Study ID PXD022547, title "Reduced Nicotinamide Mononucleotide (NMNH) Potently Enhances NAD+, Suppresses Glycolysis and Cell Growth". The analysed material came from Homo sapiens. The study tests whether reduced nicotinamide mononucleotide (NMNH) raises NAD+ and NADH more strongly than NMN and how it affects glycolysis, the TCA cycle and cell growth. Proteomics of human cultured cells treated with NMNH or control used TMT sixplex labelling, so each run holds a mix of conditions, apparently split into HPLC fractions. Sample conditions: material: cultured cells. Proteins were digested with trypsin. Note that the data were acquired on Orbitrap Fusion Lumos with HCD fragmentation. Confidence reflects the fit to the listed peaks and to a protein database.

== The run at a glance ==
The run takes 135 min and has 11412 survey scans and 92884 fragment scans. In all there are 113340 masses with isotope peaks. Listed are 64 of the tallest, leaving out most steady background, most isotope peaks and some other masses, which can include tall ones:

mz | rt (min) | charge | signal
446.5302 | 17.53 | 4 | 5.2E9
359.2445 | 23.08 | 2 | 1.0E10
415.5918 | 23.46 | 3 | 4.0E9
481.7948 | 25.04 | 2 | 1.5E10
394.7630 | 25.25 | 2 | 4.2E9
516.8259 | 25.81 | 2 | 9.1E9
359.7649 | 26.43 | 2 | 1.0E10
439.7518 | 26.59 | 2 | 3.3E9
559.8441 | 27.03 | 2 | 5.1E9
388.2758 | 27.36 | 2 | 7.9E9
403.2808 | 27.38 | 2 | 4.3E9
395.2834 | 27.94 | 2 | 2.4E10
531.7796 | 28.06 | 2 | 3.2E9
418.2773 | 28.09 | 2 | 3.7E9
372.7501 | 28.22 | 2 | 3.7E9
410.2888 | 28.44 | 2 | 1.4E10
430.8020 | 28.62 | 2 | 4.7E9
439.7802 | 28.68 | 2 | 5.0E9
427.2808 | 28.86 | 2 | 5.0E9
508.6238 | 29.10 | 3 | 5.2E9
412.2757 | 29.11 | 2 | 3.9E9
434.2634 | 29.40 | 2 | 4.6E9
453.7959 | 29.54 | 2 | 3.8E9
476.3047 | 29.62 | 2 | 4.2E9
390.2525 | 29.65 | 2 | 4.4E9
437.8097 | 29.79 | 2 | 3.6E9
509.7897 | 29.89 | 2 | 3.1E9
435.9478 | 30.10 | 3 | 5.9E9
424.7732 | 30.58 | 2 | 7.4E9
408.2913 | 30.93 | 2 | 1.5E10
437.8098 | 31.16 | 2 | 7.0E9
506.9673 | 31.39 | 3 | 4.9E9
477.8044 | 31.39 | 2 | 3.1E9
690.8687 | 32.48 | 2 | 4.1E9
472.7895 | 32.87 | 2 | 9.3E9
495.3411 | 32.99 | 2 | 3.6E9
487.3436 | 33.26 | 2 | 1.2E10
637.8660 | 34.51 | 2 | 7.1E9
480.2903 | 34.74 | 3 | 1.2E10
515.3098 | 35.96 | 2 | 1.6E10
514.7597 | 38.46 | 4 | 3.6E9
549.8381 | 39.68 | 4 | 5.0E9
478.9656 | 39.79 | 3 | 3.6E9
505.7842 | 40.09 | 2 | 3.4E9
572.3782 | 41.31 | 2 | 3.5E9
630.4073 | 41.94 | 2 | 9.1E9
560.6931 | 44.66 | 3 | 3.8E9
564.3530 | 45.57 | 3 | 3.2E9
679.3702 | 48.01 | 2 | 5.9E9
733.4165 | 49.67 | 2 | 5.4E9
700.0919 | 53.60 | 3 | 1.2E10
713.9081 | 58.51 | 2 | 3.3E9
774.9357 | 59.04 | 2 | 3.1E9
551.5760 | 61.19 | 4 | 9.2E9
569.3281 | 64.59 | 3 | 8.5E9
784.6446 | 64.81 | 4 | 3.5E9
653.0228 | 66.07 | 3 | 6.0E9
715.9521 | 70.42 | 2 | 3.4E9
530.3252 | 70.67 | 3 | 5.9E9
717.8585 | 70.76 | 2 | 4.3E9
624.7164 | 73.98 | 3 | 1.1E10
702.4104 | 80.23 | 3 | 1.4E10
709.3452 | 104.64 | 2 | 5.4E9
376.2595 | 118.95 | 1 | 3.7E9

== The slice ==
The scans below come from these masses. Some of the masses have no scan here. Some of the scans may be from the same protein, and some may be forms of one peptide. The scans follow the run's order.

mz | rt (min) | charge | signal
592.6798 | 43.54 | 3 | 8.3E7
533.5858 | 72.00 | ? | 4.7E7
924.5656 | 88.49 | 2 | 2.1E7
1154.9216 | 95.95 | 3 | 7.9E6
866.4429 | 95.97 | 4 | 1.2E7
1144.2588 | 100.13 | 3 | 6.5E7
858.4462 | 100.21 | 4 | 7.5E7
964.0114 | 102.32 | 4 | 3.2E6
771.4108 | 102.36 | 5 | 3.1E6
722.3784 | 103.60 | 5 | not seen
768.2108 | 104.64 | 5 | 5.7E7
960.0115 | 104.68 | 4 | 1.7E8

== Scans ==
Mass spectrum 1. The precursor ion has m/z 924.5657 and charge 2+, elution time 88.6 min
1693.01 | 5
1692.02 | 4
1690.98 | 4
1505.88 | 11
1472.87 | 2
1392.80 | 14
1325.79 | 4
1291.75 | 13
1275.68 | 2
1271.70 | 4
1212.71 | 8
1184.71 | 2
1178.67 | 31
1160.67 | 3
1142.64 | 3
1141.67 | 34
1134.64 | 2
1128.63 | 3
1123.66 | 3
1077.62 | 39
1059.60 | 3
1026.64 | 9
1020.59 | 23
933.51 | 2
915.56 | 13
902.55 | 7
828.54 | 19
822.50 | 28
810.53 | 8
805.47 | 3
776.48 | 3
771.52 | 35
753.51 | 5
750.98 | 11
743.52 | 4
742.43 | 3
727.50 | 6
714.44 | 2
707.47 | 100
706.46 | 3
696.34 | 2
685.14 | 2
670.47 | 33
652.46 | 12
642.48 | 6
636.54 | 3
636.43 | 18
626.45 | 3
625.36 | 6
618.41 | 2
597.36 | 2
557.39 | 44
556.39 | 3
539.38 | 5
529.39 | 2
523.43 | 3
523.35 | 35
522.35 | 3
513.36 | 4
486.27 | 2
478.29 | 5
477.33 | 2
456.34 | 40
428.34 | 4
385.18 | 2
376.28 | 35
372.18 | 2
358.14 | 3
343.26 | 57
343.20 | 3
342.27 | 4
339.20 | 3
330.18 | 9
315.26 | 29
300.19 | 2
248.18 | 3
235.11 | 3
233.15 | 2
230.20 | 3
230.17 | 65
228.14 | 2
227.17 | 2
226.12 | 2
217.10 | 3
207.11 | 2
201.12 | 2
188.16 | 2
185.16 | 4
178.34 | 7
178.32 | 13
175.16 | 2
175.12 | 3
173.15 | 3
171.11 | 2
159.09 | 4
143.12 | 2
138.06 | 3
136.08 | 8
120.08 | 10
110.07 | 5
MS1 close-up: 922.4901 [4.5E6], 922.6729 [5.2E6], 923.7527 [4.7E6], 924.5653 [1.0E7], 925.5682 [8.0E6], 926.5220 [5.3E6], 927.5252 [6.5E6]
Suggested sequence: (tmt)-IITLTGPTN(deam)AIFK(tmt), probability 0.99
Identified fragments:
  120.08 imm(F)
  230.17 cleaved tag
  315.26 a1
  343.26 b1
  376.28 y1
  385.18 int PTN(deam)A
  428.34 a2
  456.34 b2
  523.35 y2
  529.39 a3
  539.38 b3-H2O
  557.39 b3
  636.43 y3
  642.48 a4
  652.46 b4-H2O
  670.47 b4
  707.47 y4
  743.52 a5
  753.51 b5-H2O
  771.52 b5
  805.47 y5-NH3
  810.53 b6-H2O
  822.50 y5
  828.54 b6
  915.56 precursor-H2O 2+
  1020.59 y7
  1026.64 b8
  1077.62 y8
  1123.66 b9-H2O
  1141.67 b9
  1178.67 y9
  1184.71 a10
  1212.71 b10
  1291.75 y10
  1325.79 b11
  1392.80 y11
  1472.87 b12
  1505.88 y12

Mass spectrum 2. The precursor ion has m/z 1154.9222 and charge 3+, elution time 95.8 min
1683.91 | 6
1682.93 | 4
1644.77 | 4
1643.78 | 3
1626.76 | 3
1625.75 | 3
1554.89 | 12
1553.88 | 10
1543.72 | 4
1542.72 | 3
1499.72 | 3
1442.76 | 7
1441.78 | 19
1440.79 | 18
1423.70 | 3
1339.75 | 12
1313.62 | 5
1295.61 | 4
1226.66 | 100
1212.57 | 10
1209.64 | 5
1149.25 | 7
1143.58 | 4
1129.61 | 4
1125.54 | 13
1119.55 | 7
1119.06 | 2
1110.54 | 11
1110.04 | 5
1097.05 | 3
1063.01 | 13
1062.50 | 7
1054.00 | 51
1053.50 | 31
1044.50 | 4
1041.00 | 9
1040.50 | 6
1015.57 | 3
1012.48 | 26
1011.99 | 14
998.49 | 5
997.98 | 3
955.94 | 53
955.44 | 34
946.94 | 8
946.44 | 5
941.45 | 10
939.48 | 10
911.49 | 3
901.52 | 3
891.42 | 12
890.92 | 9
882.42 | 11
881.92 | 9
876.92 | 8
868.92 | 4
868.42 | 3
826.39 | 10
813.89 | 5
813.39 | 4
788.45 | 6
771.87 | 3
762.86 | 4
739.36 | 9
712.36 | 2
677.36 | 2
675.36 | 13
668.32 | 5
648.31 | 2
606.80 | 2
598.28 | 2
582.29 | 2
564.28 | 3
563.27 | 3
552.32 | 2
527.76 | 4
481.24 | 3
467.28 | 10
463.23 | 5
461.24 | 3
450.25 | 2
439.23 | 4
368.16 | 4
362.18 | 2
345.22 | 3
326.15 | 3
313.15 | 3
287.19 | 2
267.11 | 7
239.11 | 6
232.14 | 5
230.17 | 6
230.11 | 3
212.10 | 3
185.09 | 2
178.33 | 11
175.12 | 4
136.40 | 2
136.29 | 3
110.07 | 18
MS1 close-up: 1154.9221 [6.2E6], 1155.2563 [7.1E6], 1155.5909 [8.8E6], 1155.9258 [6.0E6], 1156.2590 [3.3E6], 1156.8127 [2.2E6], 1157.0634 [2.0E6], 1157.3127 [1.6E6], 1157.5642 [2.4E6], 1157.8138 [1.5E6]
Suggested sequence: (tmt)-GYW(diox)ASLDASTQTTHELTIPNNLIGC(cam)IIGR, probability 0.90
Identified fragments:
  110.07 imm(H)
  175.12 y1
  212.10 int PN
  230.11 int TQ
  230.17 cleaved tag
  232.14 y2
  239.11 int TH
  267.11 int HE
  287.19 b1
  326.15 int PNN
  345.22 y3
  368.16 int THE
  439.23 int IPNN
  450.25 b2
  481.24 int THEL
  552.32 int PNNLI
  668.32 b3
  675.36 y6
  739.36 b4
  788.45 y7
  826.39 b5
  881.92 b14-H2O 2+
  882.42 b14-H2O 2+ iso1
  890.92 b14 2+
  891.42 b14 2+ iso1
  901.52 y8
  939.48 b6
  946.44 b15-H2O 2+
  946.94 b15-NH3 2+
  955.44 b15 2+
  955.94 b15 2+ iso1
  1011.99 b16 2+
  1012.48 b16 2+ iso1
  1015.57 y9
  1053.50 b17-H2O 2+
  1054.00 b17-NH3 2+
  1062.50 b17 2+
  1063.01 b17 2+ iso1
  1110.04 b18-H2O 2+
  1110.54 b18-NH3 2+
  1119.06 b18 2+
  1125.54 b8
  1129.61 y10
  1149.25 precursor-NH3 3+
  1209.64 y11-NH3
  1212.57 b9
  1226.66 y11
  1295.61 b10-H2O
  1313.62 b10
  1339.75 y12
  1440.79 y13
  1542.72 b12
  1543.72 b12 iso1
  1553.88 y14
  1554.89 y14 iso1
  1625.75 b13-H2O
  1626.76 b13-NH3
  1643.78 b13
  1682.93 y15

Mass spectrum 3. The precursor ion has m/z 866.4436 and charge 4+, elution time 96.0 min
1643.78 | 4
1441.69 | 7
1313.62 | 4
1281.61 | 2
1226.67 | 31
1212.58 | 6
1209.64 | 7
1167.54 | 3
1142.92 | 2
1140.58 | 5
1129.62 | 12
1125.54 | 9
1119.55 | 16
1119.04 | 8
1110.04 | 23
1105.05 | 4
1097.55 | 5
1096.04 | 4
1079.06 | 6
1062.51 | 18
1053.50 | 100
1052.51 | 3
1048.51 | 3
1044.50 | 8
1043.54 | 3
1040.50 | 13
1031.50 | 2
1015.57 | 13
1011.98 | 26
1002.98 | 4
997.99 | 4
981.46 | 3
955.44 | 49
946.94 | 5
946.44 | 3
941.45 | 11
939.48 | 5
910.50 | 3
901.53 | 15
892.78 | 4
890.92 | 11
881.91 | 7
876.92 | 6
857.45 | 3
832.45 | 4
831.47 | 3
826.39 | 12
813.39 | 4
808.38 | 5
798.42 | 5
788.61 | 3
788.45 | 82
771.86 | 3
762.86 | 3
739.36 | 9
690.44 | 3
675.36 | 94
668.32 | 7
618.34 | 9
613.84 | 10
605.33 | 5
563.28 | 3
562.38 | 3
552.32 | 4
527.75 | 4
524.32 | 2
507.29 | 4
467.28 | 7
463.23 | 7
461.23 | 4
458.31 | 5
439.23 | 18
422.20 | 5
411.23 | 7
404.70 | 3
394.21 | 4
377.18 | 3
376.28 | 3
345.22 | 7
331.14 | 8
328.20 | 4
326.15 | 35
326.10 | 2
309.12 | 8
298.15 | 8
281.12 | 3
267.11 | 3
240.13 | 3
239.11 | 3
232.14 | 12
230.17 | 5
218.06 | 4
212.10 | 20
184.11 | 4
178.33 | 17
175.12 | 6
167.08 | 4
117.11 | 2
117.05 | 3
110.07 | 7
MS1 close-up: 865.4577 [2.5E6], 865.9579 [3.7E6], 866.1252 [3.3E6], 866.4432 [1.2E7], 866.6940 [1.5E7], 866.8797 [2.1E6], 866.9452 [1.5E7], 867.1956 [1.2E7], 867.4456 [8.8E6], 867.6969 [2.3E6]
The same neutral mass as scan 2, in a different charge state and at about the same time. Recurring here: that scan's y2, y3, y6, y7, y8, y9, y10 and y11.
Suggested sequence: (tmt)-GYW(diox)ASLDASTQTTHELTIPNNLIGC(cam)IIGR, probability 0.85
Identified fragments:
  110.07 imm(H)
  175.12 y1
  184.11 int PN-CO
  212.10 int PN
  218.06 int GC(cam)
  230.17 cleaved tag
  232.14 y2
  239.11 int TH
  267.11 int HE
  326.15 int PNN
  328.20 y3-NH3
  331.14 int IGC(cam)
  345.22 y3
  439.23 int IPNN
  458.31 y4
  552.32 int PNNLI
  605.33 y11-NH3 2+
  613.84 y11 2+
  618.34 y5
  668.32 b3
  675.36 y6
  739.36 b4
  788.45 y7
  808.38 b5-H2O
  826.39 b5
  881.91 b14-H2O 2+
  890.92 b14 2+
  901.53 y8
  910.50 y16 2+
  939.48 b6
  946.44 b15-H2O 2+
  946.94 b15-NH3 2+
  955.44 b15 2+
  1002.98 b16-H2O 2+
  1011.98 b16 2+
  1015.57 y9
  1053.50 b17-H2O 2+
  1062.51 b17 2+
  1097.55 a8
  1110.04 b18-H2O 2+
  1119.04 b18 2+
  1119.55 b18 2+ iso1
  1125.54 b8
  1129.62 y10
  1209.64 y11-NH3
  1212.58 b9
  1226.67 y11
  1281.61 b21 2+
  1313.62 b10
  1441.69 b11
  1643.78 b13

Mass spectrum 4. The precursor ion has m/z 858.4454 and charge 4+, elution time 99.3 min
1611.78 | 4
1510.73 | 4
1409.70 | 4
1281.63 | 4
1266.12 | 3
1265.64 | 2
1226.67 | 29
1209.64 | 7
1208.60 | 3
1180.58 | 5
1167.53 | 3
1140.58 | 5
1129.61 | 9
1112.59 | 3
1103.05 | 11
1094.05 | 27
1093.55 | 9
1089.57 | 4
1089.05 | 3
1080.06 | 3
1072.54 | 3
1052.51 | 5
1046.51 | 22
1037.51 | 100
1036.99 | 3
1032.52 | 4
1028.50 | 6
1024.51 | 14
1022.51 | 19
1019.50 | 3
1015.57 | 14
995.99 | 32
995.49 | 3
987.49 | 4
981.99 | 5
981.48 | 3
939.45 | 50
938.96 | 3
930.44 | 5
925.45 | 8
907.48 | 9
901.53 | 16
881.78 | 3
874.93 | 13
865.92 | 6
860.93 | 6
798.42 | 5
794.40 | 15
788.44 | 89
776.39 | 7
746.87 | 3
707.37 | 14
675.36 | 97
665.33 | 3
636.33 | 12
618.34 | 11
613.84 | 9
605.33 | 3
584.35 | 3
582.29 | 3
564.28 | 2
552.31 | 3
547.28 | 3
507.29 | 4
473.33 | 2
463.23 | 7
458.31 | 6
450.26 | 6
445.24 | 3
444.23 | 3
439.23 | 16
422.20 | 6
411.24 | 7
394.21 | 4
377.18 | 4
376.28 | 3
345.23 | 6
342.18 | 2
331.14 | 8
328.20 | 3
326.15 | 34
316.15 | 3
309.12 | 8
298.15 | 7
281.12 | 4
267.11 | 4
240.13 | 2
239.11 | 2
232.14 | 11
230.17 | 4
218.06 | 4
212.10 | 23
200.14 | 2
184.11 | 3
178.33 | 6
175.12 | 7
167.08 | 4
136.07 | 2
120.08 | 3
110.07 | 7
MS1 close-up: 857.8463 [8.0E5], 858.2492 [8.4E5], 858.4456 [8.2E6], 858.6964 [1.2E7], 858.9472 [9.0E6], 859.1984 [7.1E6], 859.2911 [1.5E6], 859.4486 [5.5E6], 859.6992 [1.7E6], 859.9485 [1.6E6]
Relative to scan 2, the neutral mass is about 31.99 Da lighter. Shared peaks include that scan's y2, y3, y6, y7, y8, y9, y10 and y11. Shifted by that mass: scan 2's b3 to 636.33, b4 to 707.37, b5 to 794.40, b6 to 907.48, b8 to 1093.55.
Suggested sequence: (tmt)-GYWASLDASTQTTHELTIPNNLIGC(cam)IIGR, probability 0.99
Identified fragments:
  110.07 imm(H)
  136.07 imm(Y)
  175.12 y1
  184.11 int PN-CO
  212.10 int PN
  218.06 int GC(cam)
  230.17 cleaved tag
  232.14 y2
  239.11 int TH
  267.11 int HE
  316.15 int SLD
  326.15 int PNN
  328.20 y3-NH3
  331.14 int IGC(cam)
  342.18 int NNL
  345.23 y3
  439.23 int IPNN
  444.23 int LIGC(cam)
  450.26 b2
  458.31 y4
  552.31 int PNNLI
  605.33 y11-NH3 2+
  613.84 y11 2+
  618.34 y5
  636.33 b3
  675.36 y6
  707.37 b4
  776.39 b5-H2O
  788.44 y7
  794.40 b5
  865.92 b14-H2O 2+
  874.93 b14 2+
  901.53 y8
  907.48 b6
  930.44 b15-H2O 2+
  939.45 b15 2+
  995.99 b16 2+
  1015.57 y9
  1022.51 b7
  1037.51 b17-H2O 2+
  1046.51 b17 2+
  1093.55 b8
  1094.05 b18-H2O 2+
  1103.05 b18 2+
  1112.59 y10-NH3
  1129.61 y10
  1180.58 b9
  1208.60 b20 2+
  1209.64 y11-NH3
  1226.67 y11
  1281.63 b10
  1409.70 b11
  1510.73 b12
  1611.78 b13

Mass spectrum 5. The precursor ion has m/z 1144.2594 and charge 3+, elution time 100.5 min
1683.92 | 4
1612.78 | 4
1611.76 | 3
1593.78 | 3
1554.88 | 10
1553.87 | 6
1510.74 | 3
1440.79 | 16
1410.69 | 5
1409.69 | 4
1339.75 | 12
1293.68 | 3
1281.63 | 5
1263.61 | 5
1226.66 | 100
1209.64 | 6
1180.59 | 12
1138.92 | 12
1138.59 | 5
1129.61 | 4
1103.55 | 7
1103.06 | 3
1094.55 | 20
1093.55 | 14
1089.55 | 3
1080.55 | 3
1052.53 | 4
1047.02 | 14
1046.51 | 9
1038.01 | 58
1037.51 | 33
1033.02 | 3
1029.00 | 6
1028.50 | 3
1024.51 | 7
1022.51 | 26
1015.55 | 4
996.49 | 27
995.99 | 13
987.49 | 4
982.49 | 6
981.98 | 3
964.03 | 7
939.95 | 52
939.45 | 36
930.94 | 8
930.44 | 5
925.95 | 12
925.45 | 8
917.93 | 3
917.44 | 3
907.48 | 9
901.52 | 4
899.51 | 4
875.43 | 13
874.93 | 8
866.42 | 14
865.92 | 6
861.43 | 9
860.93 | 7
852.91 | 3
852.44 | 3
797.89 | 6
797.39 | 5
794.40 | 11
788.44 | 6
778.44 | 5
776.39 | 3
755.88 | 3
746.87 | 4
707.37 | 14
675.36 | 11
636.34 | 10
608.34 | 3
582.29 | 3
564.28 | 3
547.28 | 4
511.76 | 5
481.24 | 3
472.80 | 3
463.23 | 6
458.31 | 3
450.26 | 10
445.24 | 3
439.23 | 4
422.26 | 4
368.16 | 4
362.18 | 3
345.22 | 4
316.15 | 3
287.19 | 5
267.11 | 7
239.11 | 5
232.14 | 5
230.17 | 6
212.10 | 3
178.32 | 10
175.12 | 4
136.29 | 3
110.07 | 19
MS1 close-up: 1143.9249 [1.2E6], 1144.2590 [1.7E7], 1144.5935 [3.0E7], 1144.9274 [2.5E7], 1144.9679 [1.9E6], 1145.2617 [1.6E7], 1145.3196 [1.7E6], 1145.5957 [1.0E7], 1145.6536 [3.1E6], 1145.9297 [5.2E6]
The same neutral mass as scan 4, at another charge. The peaks in common include scan 4's y2, y3, y4, y6, y7, y8, y10 and y11.
Suggested sequence: (tmt)-GYWASLDASTQTTHELTIPNNLIGC(cam)IIGR, probability 0.99
Identified fragments:
  110.07 imm(H)
  175.12 y1
  212.10 int PN
  230.17 cleaved tag
  232.14 y2
  239.11 int TH
  267.11 int HE
  287.19 b1
  316.15 int SLD
  345.22 y3
  368.16 int THE
  422.26 a2
  439.23 int IPNN
  450.26 b2
  458.31 y4
  481.24 int THEL
  608.34 a3
  636.34 b3
  675.36 y6
  707.37 b4
  776.39 b5-H2O
  788.44 y7
  794.40 b5
  865.92 b14-H2O 2+
  874.93 b14 2+
  875.43 b14 2+ iso1
  901.52 y8
  907.48 b6
  930.44 b15-H2O 2+
  930.94 b15-NH3 2+
  939.45 b15 2+
  939.95 b15 2+ iso1
  995.99 b16 2+
  996.49 b16 2+ iso1
  1022.51 b7
  1037.51 b17-H2O 2+
  1038.01 b17-NH3 2+
  1046.51 b17 2+
  1047.02 b17 2+ iso1
  1093.55 b8
  1094.55 b18-NH3 2+
  1103.06 b18 2+
  1103.55 b18 2+ iso1
  1129.61 y10
  1138.59 precursor-NH3 3+
  1138.92 precursor-NH3 3+ iso1
  1180.59 b9
  1209.64 y11-NH3
  1226.66 y11
  1263.61 b10-H2O
  1281.63 b10
  1339.75 y12
  1409.69 b11
  1410.69 b11 iso1
  1440.79 y13
  1510.74 b12
  1553.87 y14
  1554.88 y14 iso1
  1593.78 b13-H2O

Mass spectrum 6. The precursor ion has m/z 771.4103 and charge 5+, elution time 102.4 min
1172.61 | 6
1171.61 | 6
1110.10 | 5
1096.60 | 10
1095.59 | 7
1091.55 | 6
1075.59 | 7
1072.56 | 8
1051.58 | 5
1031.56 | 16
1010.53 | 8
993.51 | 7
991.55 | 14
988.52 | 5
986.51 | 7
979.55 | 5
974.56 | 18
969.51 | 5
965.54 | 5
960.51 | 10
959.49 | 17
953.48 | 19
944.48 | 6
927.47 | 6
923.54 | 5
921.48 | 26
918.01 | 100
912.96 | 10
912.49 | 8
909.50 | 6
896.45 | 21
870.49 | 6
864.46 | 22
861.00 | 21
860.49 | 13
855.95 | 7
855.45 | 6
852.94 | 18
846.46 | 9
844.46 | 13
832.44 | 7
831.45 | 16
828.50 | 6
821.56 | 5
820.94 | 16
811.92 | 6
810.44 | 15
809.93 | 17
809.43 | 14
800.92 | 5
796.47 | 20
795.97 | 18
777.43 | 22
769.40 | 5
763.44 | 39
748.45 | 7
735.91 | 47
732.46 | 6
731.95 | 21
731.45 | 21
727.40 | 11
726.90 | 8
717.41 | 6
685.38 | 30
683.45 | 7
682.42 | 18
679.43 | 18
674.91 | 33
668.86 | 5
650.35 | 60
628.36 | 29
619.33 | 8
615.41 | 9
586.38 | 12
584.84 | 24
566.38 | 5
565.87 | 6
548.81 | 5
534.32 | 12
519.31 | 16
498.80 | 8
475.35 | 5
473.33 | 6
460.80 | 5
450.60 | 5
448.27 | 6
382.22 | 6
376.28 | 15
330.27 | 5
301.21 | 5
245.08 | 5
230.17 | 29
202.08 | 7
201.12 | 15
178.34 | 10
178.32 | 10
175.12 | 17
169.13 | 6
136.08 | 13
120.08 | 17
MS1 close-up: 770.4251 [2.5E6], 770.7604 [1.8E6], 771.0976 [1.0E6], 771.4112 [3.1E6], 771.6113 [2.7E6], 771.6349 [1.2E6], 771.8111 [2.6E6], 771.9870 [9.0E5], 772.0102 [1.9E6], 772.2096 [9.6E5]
Suggested sequence: (tmt)-AFAMIIDK(tmt)LEEDINSSM(ox)TNSTAASRPPVTLR, probability 0.99
Identified fragments:
  120.08 imm(F)
  175.12 y1
  201.12 int VT
  202.08 int NS
  230.17 cleaved tag
  245.08 int ED
  301.21 b1
  448.27 b2
  498.80 y9 2+
  519.31 b3
  534.32 y10 2+
  584.84 y11 2+
  586.38 int IDK(tmt)
  628.36 y12 2+
  650.35 b4
  674.91 b8 2+
  682.42 y6
  685.38 y13 2+
  726.90 y14-H2O 2+
  727.40 y14-NH3 2+
  731.45 b9 2+
  731.95 b9 2+ iso1
  735.91 y14 2+
  763.44 b5
  777.43 y15-CH4SO 2+
  795.97 b10 2+
  796.47 b10 2+ iso1
  809.43 y15 2+
  809.93 y15 2+ iso1
  820.94 y16-CH4SO 2+
  852.94 y16 2+
  860.49 b11 2+
  861.00 b11 2+ iso1
  864.46 y17-CH4SO 2+
  896.45 y17 2+
  909.50 b12-NH3 2+
  918.01 b12 2+
  921.48 y18-CH4SO 2+
  944.48 y18-H2O 2+
  953.48 y18 2+
  965.54 b13-H2O 2+
  974.56 b13 2+
  991.55 b7
  1031.56 b14 2+
  1110.10 b16-NH3 2+

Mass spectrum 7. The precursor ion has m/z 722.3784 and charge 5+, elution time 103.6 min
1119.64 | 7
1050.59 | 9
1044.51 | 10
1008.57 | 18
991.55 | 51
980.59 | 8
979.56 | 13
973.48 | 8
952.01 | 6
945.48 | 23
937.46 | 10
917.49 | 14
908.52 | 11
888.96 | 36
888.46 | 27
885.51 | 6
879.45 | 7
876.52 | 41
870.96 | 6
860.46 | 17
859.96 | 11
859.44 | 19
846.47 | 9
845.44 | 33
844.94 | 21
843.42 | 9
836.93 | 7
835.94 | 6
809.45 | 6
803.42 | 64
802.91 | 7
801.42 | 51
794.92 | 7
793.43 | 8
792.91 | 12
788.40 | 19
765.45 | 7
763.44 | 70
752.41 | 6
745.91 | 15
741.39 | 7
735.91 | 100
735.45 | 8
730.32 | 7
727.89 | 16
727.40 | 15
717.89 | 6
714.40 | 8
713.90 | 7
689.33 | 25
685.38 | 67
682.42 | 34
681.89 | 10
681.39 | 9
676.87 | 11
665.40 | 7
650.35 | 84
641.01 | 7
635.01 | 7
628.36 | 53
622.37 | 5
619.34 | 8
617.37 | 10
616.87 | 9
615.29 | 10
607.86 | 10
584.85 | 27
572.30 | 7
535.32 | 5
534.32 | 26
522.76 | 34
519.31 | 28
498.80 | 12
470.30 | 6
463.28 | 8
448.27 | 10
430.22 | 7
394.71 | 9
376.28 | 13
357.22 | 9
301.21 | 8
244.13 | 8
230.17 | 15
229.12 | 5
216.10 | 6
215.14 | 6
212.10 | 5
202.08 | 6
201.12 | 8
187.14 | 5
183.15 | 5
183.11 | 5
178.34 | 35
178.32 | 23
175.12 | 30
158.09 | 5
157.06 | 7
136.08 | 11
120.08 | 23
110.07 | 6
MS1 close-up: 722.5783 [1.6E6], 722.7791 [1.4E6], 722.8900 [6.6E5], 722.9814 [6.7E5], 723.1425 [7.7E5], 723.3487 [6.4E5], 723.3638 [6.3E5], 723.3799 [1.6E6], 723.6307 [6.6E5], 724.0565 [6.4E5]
Against scan 6, this peptide measures about 245.16 Da lighter. The peaks in common include that scan's y1, y6, y9 2+, y10 2+, y11 2+, y12 2+, y13 2+ and y14 2+.
Suggested sequence: AFAMIIDK(tmt)LEEDINSSMTNSTAASRPPVTLR, probability 0.99
Identified fragments:
  120.08 imm(F)
  158.09 y1-NH3
  175.12 y1
  183.11 int VT-H2O
  187.14 int TL-CO
  201.12 int VT
  202.08 int NS
  215.14 int TL
  216.10 int TN
  229.12 int ID
  230.17 cleaved tag
  244.13 int TAA
  463.28 y8 2+
  498.80 y9 2+
  534.32 y10 2+
  584.85 y11 2+
  607.86 b9-H2O 2+
  616.87 b9 2+
  617.37 b9 2+ iso1
  628.36 y12 2+
  665.40 y6-NH3
  676.87 y13-NH3 2+
  681.39 b10 2+
  681.89 b10 2+ iso1
  682.42 y6
  685.38 y13 2+
  727.40 y14-NH3 2+
  735.91 y14 2+
  745.91 b11 2+
  792.91 y15-NH3 2+
  801.42 y15 2+
  803.42 b12 2+
  835.94 y16-H2O 2+
  844.94 y16 2+
  845.44 y16 2+ iso1
  859.96 b13 2+
  860.46 b13 2+ iso1
  879.45 y17-H2O 2+
  888.46 y17 2+
  888.96 y17 2+ iso1
  945.48 y18 2+
  979.56 y9-NH3
  1050.59 y10-NH3
  1119.64 b8

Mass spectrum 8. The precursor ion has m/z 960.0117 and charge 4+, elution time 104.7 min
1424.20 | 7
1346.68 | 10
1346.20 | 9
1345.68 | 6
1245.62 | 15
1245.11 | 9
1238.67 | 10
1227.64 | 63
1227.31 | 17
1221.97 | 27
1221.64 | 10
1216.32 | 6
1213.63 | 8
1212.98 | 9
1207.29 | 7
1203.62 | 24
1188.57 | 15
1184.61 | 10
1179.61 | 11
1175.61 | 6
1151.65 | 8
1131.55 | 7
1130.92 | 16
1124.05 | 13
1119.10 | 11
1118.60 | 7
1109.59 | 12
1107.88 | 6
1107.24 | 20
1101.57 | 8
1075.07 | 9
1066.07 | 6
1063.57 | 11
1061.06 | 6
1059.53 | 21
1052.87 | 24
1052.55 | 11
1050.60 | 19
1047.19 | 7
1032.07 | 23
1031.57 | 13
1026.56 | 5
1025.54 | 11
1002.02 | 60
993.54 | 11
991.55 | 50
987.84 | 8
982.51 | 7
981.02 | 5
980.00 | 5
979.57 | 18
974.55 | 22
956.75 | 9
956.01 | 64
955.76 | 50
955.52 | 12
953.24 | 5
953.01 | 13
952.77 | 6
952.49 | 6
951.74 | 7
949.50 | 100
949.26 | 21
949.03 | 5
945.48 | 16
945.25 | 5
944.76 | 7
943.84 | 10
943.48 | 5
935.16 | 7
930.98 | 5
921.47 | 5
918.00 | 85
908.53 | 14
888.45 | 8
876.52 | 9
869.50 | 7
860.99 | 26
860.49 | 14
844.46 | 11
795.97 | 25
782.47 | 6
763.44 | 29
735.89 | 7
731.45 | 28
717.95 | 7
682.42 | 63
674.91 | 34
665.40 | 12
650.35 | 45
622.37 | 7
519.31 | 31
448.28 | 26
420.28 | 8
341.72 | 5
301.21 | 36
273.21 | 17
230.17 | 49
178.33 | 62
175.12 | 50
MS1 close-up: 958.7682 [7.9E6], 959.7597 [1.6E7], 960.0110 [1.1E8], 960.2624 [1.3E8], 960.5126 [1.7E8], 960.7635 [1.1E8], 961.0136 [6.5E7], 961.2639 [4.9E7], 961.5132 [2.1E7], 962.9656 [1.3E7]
Compared with scan 7, the neutral mass is about 229.16 Da heavier. Shared peaks include that scan's y1, y6, y17 2+ and y18 2+. Shifted by that mass, divided by the ion's charge: scan 7's b9 2+ to 731.45, b10 2+ to 795.97, b11 2+ to 860.49, b12 2+ to 918.00, b13 2+ to 974.55.
Suggested sequence: (tmt)-AFAMIIDK(tmt)LEEDINSSMTNSTAASRPPVTLR, probability 0.99
Identified fragments:
  175.12 y1
  230.17 cleaved tag
  273.21 a1
  301.21 b1
  341.72 y6 2+
  420.28 a2
  448.28 b2
  519.31 b3
  650.35 b4
  665.40 y6-NH3
  674.91 b8 2+
  682.42 y6
  731.45 b9 2+
  763.44 b5
  795.97 b10 2+
  860.49 b11 2+
  860.99 b11 2+ iso1
  876.52 b6
  888.45 y17 2+
  908.53 y8-NH3
  918.00 b12 2+
  945.48 y18 2+
  949.50 y24 3+
  955.52 precursor-H2O 4+
  955.76 precursor-NH3 4+
  956.01 precursor-NH3 4+ iso1
  974.55 b13 2+
  979.57 y9-NH3
  987.84 y25 3+
  991.55 b7
  1002.02 y19 2+
  1025.54 y26 3+
  1031.57 b14 2+
  1032.07 b14 2+ iso1
  1050.60 y10-NH3
  1052.55 b25 3+
  1059.53 y20 2+
  1075.07 b15 2+
  1109.59 b16-H2O 2+
  1118.60 b16 2+
  1119.10 b16 2+ iso1
  1124.05 y21 2+
  1151.65 y11-NH3
  1175.61 b17-NH3 2+
  1179.61 y30 3+
  1188.57 y22 2+
  1221.64 b30 3+
  1221.97 b30 3+ iso1
  1245.11 y23 2+
  1245.62 y23 2+ iso1

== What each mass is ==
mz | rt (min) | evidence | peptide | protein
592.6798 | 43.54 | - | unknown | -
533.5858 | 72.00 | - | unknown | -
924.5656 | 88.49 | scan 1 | (tmt)-IITLTGPTN(deam)AIFK(tmt) | PCBP1
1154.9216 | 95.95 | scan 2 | (tmt)-GYW(diox)ASLDASTQTTHELTIPNNLIGC(cam)IIGR | PCBP1
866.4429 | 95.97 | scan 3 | (tmt)-GYW(diox)ASLDASTQTTHELTIPNNLIGC(cam)IIGR | PCBP1
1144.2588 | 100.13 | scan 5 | (tmt)-GYWASLDASTQTTHELTIPNNLIGC(cam)IIGR | PCBP1
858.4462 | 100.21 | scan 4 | (tmt)-GYWASLDASTQTTHELTIPNNLIGC(cam)IIGR | PCBP1
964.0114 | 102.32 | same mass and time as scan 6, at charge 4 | (tmt)-AFAMIIDK(tmt)LEEDINSSM(ox)TNSTAASRPPVTLR | PCBP1
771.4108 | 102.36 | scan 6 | (tmt)-AFAMIIDK(tmt)LEEDINSSM(ox)TNSTAASRPPVTLR | PCBP1
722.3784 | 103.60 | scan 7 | AFAMIIDK(tmt)LEEDINSSMTNSTAASRPPVTLR | PCBP1
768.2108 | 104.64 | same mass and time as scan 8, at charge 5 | (tmt)-AFAMIIDK(tmt)LEEDINSSMTNSTAASRPPVTLR | PCBP1
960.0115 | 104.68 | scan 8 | (tmt)-AFAMIIDK(tmt)LEEDINSSMTNSTAASRPPVTLR | PCBP1

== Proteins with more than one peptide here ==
- Scans 1, 2, 3, 4, 5, 6, 7 and 8: 3 peptides of Poly(rC)-binding protein 1 (PCBP1, Q15365). These scans cover residues 58-101 and 269-297 of its 356 residues.